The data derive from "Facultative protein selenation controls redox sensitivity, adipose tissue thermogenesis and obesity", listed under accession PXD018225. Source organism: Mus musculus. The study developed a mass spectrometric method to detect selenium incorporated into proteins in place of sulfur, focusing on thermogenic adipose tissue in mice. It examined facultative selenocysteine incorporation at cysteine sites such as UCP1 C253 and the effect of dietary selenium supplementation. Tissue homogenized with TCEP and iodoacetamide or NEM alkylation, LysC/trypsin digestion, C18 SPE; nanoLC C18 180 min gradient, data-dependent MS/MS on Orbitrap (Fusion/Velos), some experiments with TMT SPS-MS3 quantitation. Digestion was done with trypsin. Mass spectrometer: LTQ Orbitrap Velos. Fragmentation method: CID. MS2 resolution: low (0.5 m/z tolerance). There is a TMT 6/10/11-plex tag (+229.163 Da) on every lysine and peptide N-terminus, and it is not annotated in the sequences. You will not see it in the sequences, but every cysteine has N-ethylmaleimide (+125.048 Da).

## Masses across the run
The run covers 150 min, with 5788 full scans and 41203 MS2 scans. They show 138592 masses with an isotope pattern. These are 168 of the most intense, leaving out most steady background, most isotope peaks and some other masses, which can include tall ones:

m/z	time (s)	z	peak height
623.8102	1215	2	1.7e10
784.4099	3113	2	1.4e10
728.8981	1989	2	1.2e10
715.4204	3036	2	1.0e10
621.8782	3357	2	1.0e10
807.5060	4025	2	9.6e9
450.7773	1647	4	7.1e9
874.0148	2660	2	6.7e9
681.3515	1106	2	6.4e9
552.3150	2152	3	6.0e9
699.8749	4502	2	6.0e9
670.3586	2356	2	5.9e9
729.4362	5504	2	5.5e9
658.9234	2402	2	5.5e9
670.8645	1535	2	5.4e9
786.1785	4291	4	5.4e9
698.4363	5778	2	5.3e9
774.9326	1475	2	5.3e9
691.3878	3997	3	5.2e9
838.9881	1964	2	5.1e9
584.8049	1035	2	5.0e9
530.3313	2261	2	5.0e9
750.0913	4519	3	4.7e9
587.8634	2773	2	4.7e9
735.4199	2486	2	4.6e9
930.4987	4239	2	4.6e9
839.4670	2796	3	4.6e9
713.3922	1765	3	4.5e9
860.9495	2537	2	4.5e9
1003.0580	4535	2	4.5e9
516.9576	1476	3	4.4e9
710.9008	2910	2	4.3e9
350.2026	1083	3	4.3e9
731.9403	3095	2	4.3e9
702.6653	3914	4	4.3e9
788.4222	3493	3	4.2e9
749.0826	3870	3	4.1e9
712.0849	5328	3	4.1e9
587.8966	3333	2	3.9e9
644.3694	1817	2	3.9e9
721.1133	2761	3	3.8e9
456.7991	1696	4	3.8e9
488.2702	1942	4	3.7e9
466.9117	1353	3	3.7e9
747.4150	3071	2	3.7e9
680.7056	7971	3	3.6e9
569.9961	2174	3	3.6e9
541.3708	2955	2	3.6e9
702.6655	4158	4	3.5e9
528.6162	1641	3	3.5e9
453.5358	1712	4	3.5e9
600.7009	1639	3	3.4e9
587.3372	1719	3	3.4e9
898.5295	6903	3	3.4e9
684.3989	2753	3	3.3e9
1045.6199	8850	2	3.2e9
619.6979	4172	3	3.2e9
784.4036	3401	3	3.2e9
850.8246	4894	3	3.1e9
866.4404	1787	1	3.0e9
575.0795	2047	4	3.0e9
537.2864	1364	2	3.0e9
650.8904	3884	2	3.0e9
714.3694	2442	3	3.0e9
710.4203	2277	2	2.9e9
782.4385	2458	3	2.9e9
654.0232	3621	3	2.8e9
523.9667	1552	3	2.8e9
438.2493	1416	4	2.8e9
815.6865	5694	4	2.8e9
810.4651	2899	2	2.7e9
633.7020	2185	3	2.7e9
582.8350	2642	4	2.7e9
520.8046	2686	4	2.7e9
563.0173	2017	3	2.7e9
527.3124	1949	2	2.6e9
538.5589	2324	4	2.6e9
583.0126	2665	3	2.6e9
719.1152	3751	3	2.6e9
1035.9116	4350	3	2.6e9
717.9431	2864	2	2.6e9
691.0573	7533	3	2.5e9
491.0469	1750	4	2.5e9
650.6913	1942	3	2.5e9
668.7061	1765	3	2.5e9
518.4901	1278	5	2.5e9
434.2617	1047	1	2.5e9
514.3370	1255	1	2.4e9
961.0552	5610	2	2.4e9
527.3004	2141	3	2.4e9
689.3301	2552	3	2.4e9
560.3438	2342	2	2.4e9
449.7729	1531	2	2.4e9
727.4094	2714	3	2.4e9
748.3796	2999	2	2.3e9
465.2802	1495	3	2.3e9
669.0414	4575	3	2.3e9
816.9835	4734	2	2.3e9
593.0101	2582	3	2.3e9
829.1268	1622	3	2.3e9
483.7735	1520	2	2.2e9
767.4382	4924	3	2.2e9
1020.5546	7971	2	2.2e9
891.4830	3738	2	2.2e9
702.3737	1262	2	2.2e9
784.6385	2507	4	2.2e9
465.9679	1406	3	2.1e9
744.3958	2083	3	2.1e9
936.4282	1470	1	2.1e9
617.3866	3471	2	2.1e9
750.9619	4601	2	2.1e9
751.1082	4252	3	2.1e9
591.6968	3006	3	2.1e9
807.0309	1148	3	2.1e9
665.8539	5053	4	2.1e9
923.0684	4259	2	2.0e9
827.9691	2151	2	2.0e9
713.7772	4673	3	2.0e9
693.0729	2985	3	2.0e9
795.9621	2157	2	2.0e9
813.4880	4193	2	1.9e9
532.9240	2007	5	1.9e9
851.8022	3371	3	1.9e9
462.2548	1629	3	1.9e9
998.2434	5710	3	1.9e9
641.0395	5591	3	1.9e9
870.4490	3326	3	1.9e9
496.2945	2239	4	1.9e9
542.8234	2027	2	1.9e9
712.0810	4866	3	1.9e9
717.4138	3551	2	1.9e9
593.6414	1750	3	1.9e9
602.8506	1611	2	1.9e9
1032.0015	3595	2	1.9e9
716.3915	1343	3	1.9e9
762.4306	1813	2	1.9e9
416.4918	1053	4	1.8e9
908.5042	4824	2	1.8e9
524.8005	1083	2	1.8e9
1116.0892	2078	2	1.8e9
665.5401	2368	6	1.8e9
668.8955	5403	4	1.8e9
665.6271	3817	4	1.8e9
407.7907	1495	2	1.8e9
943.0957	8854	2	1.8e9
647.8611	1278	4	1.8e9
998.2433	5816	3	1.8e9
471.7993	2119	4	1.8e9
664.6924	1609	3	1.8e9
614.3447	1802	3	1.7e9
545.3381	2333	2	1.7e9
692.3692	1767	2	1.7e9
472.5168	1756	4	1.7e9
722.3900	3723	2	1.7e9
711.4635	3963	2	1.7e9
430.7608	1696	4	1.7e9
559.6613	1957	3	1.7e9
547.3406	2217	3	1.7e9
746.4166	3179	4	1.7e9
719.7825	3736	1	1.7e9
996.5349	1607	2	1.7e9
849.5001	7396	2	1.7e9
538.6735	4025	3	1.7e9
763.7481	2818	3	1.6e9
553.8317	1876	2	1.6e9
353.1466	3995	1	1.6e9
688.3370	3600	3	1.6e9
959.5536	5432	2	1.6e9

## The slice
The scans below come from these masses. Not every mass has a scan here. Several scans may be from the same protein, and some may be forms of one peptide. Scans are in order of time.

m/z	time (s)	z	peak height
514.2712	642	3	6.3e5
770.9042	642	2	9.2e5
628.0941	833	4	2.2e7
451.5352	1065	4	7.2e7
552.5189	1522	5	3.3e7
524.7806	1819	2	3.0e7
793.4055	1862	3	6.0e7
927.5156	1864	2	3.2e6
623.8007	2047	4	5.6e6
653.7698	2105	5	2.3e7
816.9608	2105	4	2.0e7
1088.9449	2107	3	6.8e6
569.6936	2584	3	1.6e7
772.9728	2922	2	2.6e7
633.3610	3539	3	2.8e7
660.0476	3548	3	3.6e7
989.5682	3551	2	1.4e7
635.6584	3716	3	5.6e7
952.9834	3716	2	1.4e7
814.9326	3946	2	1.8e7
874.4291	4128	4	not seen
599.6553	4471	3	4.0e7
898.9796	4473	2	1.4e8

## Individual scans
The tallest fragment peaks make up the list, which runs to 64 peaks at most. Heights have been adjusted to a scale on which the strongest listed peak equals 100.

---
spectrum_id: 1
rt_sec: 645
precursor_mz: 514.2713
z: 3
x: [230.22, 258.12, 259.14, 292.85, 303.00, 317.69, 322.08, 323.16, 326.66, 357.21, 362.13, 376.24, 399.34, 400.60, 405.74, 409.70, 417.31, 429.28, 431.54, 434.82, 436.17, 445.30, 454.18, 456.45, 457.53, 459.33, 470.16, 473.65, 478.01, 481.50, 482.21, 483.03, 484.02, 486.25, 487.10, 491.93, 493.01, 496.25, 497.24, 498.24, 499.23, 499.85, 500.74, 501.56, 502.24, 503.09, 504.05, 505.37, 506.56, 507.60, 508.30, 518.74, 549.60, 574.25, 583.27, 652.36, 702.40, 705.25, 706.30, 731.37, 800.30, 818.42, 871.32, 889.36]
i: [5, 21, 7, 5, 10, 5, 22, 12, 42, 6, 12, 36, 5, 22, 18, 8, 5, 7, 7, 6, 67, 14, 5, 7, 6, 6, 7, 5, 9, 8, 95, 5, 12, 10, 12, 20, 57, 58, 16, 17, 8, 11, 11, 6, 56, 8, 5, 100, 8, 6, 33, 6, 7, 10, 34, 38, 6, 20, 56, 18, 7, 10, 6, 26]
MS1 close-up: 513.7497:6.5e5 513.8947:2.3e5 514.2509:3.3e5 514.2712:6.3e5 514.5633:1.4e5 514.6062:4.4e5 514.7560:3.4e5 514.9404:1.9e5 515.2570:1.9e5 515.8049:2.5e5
Identified fragments:
- 326.66: y3^2
- 357.21: b5-H2O^2
- 376.24: y1
- 405.74: y5^2
- 409.70: b6^2
- 436.17: b7-H2O^2
- 445.30: b7^2
- 470.16: y6^2
- 505.37: y2
- 506.56: y2 13C
- 508.30: prec-H2O^3
- 518.74: b8^2
- 574.25: b9-H2O^2 or a4
- 583.27: b9^2
- 652.36: y3
- 731.37: b5
- 818.42: b6
- 889.36: b7
Candidate: AEATESAM[+15.9949]EK
Posterior probability: 0.99

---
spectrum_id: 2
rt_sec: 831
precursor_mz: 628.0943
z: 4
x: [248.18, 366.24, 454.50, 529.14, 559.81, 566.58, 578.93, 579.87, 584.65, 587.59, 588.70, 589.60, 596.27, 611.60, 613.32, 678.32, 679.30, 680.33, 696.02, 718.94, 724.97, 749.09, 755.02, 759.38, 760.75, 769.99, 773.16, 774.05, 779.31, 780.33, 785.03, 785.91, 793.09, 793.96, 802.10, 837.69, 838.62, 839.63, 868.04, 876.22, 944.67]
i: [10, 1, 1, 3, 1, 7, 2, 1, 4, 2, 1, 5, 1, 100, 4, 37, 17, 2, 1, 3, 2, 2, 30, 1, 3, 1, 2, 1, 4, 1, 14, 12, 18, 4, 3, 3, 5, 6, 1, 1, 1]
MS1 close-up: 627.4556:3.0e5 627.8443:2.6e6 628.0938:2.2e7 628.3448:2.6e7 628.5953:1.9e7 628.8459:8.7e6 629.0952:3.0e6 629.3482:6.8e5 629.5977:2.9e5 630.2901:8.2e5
Identified fragments: no ion series assigned
Candidate: not identified

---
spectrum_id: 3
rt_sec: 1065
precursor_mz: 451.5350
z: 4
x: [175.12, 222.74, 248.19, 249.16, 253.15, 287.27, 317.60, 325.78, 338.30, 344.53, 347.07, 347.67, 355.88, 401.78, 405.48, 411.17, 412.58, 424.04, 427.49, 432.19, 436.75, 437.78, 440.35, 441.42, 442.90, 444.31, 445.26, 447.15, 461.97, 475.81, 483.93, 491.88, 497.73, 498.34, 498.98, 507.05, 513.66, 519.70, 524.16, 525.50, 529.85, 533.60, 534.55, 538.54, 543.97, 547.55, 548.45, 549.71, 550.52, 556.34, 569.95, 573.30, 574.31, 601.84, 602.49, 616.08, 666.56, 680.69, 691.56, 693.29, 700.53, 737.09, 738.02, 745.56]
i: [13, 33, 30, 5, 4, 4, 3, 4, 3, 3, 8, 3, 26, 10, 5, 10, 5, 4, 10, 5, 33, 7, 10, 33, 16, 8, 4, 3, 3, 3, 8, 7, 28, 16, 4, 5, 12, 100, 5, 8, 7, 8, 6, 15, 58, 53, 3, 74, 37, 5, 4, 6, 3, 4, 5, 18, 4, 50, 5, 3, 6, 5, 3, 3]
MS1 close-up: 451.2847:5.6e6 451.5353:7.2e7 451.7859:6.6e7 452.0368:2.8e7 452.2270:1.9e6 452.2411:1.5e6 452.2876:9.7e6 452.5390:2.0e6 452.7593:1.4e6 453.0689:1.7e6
Identified fragments: no ion series assigned
Candidate: no peptide assigned

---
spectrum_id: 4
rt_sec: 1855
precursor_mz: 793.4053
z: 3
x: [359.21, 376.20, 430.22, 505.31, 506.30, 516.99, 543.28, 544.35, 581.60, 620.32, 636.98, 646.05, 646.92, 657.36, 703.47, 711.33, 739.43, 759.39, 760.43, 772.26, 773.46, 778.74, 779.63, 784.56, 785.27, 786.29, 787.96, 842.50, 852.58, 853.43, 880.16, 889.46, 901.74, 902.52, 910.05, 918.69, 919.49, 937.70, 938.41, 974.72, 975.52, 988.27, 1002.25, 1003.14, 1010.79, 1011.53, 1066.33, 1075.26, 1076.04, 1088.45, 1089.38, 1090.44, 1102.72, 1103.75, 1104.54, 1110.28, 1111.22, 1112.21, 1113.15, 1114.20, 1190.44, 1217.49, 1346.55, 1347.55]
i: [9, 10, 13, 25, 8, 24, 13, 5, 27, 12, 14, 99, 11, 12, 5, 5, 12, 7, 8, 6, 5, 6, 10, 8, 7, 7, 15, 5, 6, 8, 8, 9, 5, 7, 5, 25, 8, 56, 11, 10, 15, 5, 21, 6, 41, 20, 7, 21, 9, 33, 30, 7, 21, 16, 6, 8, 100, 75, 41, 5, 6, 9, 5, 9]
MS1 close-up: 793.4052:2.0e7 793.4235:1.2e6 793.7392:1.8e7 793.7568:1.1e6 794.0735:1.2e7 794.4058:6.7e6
Identified fragments:
- 359.21: b1
- 376.20: y1
- 430.22: b2
- 505.31: y2
- 506.30: y2 13C
- 516.99: y6^2
- 543.28: b3
- 544.35: b3 13C
- 620.32: y3
- 636.98: y8-H2O^2
- 646.05: y8^2
- 657.36: b4
- 703.47: y9^2
- 759.39: y4-NH3
- 785.27: b5
- 842.50: b6
- 852.58: y12-H2O^2
- 880.16: b13^2
- 902.52: y5-NH3
- 918.69: y13^2
- 919.49: y5
- 937.70: b14^2
- 1002.25: b15^2 or y15-NH3^2
- 1010.79: y15^2
- 1088.45: b8
- 1217.49: b9
- 1346.55: b10
Candidate: EAINQGMDEELE[+14.0157]RDEK
Posterior probability: 0.50
Other candidates: EAINQGMDEELER[+14.0157]DEK (0.35)
Positional isomers that this scan does not fully resolve.

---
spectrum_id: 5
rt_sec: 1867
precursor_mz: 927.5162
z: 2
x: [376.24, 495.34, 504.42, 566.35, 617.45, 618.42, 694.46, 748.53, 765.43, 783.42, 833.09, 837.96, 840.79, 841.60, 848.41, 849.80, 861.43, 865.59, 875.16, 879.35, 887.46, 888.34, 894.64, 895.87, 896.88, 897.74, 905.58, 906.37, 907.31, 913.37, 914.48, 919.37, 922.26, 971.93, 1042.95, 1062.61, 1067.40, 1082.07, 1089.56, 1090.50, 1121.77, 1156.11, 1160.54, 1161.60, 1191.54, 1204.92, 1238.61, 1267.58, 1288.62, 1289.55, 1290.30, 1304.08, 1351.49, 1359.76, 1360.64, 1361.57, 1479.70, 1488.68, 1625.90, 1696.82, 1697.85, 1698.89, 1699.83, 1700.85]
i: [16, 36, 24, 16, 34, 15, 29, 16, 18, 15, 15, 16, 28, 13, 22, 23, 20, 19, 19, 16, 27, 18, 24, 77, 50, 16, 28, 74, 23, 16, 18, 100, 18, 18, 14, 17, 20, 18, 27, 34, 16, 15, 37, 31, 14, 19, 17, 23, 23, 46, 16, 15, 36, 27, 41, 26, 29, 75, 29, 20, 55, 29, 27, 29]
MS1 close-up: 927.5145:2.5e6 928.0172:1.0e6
Identified fragments:
- 376.24: y1
- 495.34: b2
- 504.42: y2
- 566.35: b3
- 617.45: y3
- 618.42: y3 13C
- 694.46: b4
- 748.53: y4
- 765.43: b5
- 861.43: y5
- 919.37: prec-NH3^2
- 1089.56: y6 or b7-NH3
- 1160.54: y7
- 1161.60: y7 13C
- 1288.62: y8
- 1359.76: y9
Candidate: HQAQACLMLQK
Posterior probability: 0.99

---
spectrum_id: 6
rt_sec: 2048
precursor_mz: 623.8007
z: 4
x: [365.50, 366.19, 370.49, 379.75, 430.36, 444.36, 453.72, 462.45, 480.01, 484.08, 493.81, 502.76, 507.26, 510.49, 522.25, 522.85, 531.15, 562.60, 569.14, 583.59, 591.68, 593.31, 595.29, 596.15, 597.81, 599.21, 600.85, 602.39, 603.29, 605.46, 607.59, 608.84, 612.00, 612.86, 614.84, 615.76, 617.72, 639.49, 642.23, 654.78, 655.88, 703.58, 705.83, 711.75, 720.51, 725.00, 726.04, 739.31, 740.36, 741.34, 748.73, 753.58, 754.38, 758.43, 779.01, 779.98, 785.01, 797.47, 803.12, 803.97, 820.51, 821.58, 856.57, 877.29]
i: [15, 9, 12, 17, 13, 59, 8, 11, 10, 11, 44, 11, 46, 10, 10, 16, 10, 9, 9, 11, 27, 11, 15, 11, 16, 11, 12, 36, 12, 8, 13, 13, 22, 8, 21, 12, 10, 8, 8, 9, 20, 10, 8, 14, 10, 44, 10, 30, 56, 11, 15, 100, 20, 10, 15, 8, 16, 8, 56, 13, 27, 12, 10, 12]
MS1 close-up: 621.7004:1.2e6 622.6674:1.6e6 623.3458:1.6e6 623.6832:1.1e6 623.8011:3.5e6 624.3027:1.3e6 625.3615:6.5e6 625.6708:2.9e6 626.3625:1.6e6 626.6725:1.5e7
Identified fragments:
- 444.36: b4^2
- 493.81: b5^2
- 531.15: y4
- 593.31: a2
- 602.39: y5
- 720.51: b9^2
- 725.00: y12^2
- 739.31: y6
- 740.36: b3-H2O
- 741.34: b3-H2O 13C
- 753.58: y13^2
- 758.43: b3
- 785.01: b10^2
- 803.12: y14^2
- 820.51: b11^2
Candidate: YCHEVGPCAEALHAQVER selected as M+1
Posterior probability: 0.99

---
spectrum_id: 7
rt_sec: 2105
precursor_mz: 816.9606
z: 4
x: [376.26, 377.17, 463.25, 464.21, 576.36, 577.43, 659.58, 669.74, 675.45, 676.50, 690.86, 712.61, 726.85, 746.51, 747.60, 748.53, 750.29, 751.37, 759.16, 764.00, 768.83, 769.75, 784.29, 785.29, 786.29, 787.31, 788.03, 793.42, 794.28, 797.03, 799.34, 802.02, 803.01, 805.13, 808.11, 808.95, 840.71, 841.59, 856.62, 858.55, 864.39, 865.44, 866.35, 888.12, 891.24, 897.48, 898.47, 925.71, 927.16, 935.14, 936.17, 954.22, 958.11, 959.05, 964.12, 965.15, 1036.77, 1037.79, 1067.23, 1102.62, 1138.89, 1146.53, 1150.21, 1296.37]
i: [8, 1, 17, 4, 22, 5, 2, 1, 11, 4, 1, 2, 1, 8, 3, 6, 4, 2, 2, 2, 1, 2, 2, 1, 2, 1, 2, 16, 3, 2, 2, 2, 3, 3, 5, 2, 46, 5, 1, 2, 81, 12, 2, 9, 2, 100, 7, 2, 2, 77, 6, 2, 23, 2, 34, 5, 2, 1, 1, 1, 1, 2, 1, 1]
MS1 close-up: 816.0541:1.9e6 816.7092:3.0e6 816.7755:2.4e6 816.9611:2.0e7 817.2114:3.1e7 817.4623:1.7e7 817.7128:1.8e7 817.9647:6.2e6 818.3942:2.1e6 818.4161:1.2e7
Identified fragments:
- 376.26: y1
- 377.17: y1 13C
- 463.25: y2
- 464.21: y2 13C
- 576.36: y3
- 577.43: y3 13C
- 675.45: y4
- 676.50: y4 13C
- 746.51: y5
- 747.60: y5 13C
- 793.42: b19^3
- 840.71: b21^3
- 864.39: b22^3
- 897.48: b23^3
- 935.14: b24^3
- 954.22: b16^2
- 958.11: b25-H2O^3 or b25-NH3^3
- 964.12: b25^3
Candidate: QGTHITVVAHSRPVGHCLEAAAVLSK
Posterior probability: 0.99

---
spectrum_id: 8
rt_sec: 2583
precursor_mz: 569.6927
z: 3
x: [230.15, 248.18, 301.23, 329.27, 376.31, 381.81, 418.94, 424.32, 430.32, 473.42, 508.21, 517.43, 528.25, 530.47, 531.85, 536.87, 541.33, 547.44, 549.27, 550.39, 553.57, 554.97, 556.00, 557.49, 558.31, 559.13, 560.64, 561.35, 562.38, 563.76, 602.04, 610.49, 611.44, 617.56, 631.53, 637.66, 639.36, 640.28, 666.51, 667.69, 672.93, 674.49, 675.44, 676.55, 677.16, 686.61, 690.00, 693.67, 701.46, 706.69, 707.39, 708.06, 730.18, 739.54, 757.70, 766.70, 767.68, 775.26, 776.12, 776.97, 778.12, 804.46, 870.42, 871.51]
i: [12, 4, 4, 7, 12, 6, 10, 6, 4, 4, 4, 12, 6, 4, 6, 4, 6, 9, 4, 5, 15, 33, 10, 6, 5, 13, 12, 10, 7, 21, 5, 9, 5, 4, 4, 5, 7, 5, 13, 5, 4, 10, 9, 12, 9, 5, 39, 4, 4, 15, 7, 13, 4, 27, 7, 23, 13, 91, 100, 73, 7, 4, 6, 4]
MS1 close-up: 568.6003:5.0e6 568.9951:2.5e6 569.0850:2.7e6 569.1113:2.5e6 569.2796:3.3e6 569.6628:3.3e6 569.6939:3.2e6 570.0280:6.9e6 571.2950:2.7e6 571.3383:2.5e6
Identified fragments:
- 301.23: a1
- 329.27: b1
- 376.31: y1
- 430.32: b2
- 517.43: y4^2
- 561.35: b3
- 563.76: prec-H2O^3
- 666.51: b7^2
- 674.49: b4
- 690.00: y7^2
Candidate: VTMLWNKK
Posterior probability: 0.90

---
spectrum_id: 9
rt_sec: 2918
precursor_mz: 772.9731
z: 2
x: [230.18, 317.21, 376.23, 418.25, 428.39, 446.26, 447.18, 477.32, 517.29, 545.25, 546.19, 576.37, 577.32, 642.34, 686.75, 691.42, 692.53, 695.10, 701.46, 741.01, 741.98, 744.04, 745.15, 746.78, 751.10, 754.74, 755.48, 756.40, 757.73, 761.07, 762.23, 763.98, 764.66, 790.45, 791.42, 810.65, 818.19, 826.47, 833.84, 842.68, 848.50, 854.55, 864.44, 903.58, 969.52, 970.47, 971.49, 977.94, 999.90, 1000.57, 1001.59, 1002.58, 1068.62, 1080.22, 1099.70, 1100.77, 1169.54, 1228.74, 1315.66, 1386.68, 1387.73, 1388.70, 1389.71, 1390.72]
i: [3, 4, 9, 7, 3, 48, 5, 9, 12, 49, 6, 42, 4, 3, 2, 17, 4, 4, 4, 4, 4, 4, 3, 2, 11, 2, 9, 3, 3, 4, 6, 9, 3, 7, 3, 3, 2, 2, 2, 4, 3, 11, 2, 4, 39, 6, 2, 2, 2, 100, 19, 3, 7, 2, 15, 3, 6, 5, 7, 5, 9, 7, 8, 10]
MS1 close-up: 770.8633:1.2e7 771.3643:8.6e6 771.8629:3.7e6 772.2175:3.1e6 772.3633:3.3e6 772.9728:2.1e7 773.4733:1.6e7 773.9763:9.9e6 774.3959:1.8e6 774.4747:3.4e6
Identified fragments:
- 317.21: b1
- 376.23: y1
- 418.25: a2
- 446.26: b2
- 447.18: b2 13C
- 477.32: y2
- 517.29: a3
- 545.25: b3
- 546.19: b3 13C
- 576.37: y3
- 577.32: y3 13C
- 642.34: b4
- 691.42: y4
- 692.53: y4 13C
- 755.48: b5
- 756.40: b5 13C
- 763.98: prec-H2O^2
- 790.45: y5
- 791.42: y5 13C
- 826.47: a6
- 854.55: b6
- 903.58: y6
- 969.52: b7
- 970.47: b7 13C
- 1000.57: y7
- 1001.59: y7 13C
- 1068.62: b8
- 1099.70: y8
- 1100.77: y8 13C
- 1169.54: b9
- 1228.74: y9
Candidate: SEVPLVDVTK
Posterior probability: 0.99

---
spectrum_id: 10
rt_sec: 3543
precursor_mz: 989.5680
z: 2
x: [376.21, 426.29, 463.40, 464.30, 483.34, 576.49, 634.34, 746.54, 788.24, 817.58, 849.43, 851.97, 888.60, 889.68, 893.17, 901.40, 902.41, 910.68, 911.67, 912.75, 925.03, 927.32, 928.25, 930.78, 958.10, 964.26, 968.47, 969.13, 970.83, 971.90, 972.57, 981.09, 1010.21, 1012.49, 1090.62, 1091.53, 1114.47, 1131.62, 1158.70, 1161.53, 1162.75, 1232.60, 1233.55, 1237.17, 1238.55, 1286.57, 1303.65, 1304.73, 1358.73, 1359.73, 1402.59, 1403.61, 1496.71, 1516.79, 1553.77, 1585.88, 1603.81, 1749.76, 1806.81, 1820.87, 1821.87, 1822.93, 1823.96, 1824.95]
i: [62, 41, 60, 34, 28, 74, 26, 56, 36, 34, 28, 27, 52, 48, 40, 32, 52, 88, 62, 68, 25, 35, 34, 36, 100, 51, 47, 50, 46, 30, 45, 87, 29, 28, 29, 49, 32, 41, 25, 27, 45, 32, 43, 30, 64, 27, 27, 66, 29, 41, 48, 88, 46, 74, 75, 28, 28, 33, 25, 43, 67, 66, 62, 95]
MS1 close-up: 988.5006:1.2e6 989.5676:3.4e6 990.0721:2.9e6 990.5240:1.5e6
Compared with scan 7, the neutral mass is about 1286.69 Da lighter. Shared peaks include that scan's y1, y2, y3 and y5.
Identified fragments:
- 376.21: y1
- 426.29: b2
- 463.40: y2
- 483.34: b3
- 576.49: y3
- 746.54: y5
- 817.58: y6
- 888.60: y7
- 1090.62: b7
- 1161.53: b8
- 1232.60: b9
- 1303.65: b10
- 1358.73: y10
- 1402.59: b11
Candidate: PVGHCLEAAAVLSK
Posterior probability: 0.99

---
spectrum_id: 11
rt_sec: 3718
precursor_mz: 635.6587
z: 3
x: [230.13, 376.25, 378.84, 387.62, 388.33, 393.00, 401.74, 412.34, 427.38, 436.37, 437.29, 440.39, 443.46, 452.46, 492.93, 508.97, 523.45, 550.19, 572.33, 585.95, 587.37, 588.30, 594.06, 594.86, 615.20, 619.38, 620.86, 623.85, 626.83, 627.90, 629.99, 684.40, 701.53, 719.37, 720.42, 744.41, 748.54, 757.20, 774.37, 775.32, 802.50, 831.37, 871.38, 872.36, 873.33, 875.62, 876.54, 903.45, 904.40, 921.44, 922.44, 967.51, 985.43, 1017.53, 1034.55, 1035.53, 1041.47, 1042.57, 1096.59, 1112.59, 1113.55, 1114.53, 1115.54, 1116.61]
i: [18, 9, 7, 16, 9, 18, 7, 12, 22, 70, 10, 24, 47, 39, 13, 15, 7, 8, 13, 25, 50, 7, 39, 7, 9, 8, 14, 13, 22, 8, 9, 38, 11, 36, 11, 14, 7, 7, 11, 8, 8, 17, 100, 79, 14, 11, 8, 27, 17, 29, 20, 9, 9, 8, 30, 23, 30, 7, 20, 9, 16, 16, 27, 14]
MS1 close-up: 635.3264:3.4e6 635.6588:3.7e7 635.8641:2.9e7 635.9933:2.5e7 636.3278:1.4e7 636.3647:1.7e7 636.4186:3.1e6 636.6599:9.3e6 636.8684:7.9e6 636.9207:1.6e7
Identified fragments:
- 387.62: y5^2
- 436.37: y6^2
- 452.46: b6-H2O^2
- 492.93: y7^2
- 508.97: b7-H2O^2
- 550.19: y3
- 587.37: b3-NH3
- 588.30: b3-NH3 13C
- 594.06: y9^2
- 629.99: prec-H2O^3
- 719.37: b4
- 720.42: b4 13C
- 757.20: y5-NH3
- 774.37: y5
- 802.50: b5-H2O
- 871.38: y6
- 903.45: b6-H2O
- 904.40: b6-H2O 13C
- 921.44: b6
- 922.44: b6 13C
- 1034.55: b7
- 1035.53: b7 13C
- 1113.55: b8-H2O
Candidate: FLNDTTLPHSCFR
Posterior probability: 0.90

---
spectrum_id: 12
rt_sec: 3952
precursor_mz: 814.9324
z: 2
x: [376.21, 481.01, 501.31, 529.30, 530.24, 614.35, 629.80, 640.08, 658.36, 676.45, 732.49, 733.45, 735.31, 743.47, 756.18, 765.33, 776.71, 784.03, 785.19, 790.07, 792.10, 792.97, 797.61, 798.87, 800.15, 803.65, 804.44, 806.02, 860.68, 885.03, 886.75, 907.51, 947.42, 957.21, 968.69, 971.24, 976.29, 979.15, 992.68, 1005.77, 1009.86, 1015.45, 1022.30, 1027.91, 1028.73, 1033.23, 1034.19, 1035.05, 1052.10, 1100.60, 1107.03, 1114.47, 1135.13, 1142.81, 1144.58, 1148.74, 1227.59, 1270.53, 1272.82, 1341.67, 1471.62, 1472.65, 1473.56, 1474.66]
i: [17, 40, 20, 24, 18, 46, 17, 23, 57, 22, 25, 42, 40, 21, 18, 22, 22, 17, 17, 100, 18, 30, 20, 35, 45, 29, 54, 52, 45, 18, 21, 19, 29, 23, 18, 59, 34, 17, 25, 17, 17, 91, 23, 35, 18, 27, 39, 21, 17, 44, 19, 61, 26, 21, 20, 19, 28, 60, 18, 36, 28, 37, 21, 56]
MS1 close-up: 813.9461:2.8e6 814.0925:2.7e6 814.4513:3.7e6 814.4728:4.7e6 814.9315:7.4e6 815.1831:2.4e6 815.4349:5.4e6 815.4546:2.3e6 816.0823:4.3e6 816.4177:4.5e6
Identified fragments:
- 501.31: a3
- 529.30: b3
- 614.35: y5
- 658.36: b4
- 743.47: y6
- 806.02: prec-H2O^2
- 1015.45: b6
- 1100.60: y8
- 1114.47: b7
- 1227.59: b8
- 1270.53: y10
- 1341.67: b9
Candidate: EGIECEVINLR
Posterior probability: 0.99

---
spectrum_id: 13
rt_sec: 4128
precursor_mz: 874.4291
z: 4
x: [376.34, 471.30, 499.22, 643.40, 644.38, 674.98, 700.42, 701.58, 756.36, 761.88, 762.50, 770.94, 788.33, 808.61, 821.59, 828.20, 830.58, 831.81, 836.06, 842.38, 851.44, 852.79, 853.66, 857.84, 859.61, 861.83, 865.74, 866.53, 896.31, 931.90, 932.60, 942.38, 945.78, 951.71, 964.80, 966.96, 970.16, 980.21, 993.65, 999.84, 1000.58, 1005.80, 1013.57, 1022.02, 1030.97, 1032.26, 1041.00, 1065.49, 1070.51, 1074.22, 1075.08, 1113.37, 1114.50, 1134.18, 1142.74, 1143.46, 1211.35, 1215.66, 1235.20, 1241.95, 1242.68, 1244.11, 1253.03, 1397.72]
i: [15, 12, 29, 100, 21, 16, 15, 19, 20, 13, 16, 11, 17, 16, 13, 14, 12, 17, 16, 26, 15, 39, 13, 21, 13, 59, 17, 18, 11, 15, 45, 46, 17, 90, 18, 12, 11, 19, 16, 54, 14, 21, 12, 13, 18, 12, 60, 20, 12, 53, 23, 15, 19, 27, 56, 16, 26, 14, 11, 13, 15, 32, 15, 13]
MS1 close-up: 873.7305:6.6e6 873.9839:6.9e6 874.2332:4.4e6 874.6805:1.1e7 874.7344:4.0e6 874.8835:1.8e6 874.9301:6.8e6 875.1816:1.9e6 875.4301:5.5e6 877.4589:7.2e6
Identified fragments:
- 376.34: y1
- 499.22: b3
- 643.40: y4
- 644.38: y4 13C
- 674.98: b13^2
- 842.38: b8
- 896.31: b16^2
- 951.71: b24^3
- 970.16: b17^2
- 999.84: y25^3
- 1030.97: y14^2
- 1041.00: b19^2
- 1065.49: y7
- 1074.22: y15^2
- 1134.18: b20^2
- 1142.74: y16^2
- 1215.66: b21^2
- 1235.20: b22-H2O^2
- 1241.95: y18^2
- 1244.11: b22^2
Candidate: GPN[+0.9840]GASAGVAAQHSQCFAAWYGHCPGLK
Posterior probability: 0.90

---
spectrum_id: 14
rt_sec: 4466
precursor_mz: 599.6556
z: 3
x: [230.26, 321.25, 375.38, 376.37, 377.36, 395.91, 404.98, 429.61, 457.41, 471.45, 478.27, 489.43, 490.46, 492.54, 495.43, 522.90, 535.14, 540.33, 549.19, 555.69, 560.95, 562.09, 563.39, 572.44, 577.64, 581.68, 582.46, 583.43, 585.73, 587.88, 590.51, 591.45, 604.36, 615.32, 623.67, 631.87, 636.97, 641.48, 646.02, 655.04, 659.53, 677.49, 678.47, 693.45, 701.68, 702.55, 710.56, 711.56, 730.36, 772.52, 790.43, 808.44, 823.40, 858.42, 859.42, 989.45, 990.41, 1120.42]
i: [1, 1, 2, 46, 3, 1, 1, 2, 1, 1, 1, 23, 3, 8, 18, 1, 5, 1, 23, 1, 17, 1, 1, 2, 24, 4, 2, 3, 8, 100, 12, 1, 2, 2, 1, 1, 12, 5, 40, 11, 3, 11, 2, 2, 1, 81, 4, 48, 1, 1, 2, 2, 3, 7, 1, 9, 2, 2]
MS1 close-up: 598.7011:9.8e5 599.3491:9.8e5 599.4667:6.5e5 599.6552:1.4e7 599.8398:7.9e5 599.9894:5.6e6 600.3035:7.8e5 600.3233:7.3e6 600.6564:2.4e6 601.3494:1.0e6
Identified fragments:
- 376.37: y1
- 377.36: y1 13C
- 489.43: y2
- 490.46: y2 13C
- 495.43: b6^2
- 560.95: b7^2
- 590.51: y3
- 591.45: y3 13C
- 604.36: b8^2
- 646.02: b9-H2O^2
- 655.04: b9^2
- 659.53: y4-H2O
- 677.49: y4
- 678.47: y4 13C
- 702.55: b10-H2O^2
- 711.56: b10^2
- 790.43: y5-H2O
- 808.44: y5
- 858.42: b5
- 859.42: b5 13C
- 989.45: b6
- 990.41: b6 13C
Candidate: QAWDQMMSTLK
Posterior probability: 0.99

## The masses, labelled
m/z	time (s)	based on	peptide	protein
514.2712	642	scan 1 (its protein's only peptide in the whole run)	AEATESAM[+15.9949]EK	Hnrnpa2b1 (rests on one peptide)
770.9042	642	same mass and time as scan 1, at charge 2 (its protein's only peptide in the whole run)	AEATESAM[+15.9949]EK	Hnrnpa2b1 (rests on one peptide)
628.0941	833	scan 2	not assigned	-
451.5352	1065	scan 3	not assigned	-
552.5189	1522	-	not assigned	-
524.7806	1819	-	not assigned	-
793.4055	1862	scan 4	EAINQGMDEELE[+14.0157]RDEK (site uncertain)	Pdhb
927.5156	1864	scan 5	HQAQACLMLQK	Mybbp1a
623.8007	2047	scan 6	YCHEVGPCAEALHAQVER selected as M+1	Mybbp1a
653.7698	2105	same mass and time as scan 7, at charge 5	QGTHITVVAHSRPVGHCLEAAAVLSK	Pdhb
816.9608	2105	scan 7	QGTHITVVAHSRPVGHCLEAAAVLSK	Pdhb
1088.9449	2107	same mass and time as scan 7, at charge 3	QGTHITVVAHSRPVGHCLEAAAVLSK	Pdhb
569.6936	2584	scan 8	VTMLWNKK	Eif2a
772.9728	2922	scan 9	SEVPLVDVTK	Myo1b
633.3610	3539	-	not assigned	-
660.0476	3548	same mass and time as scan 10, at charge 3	PVGHCLEAAAVLSK	Pdhb
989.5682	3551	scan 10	PVGHCLEAAAVLSK	Pdhb
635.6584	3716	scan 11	FLNDTTLPHSCFR	Myo1b
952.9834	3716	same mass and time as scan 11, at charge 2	FLNDTTLPHSCFR	Myo1b
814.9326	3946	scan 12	EGIECEVINLR	Pdhb
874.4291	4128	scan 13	GPN[+0.9840]GASAGVAAQHSQCFAAWYGHCPGLK	Pdhb
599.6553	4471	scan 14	QAWDQMMSTLK	Mybbp1a
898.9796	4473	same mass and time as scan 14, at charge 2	QAWDQMMSTLK	Mybbp1a

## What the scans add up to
- Scans 4, 7, 10, 12 and 13: 5 peptides of Pyruvate dehydrogenase E1 component subunit beta, mitochondrial (Pdhb, Q9D051). These scans cover residues 37-52, 146-173 and 233-269 of its 359 residues.
- Scans 5, 6 and 14: 3 peptides of Myb-binding protein 1A (Mybbp1a, Q7TPV4). These scans cover residues 569-579, 889-906 and 1023-1033 of its 1344 residues.
- Scans 9 and 11: 2 peptides of Unconventional myosin-Ib (Myo1b, P46735). These scans cover residues 499-511 and 998-1007 of its 1107 residues.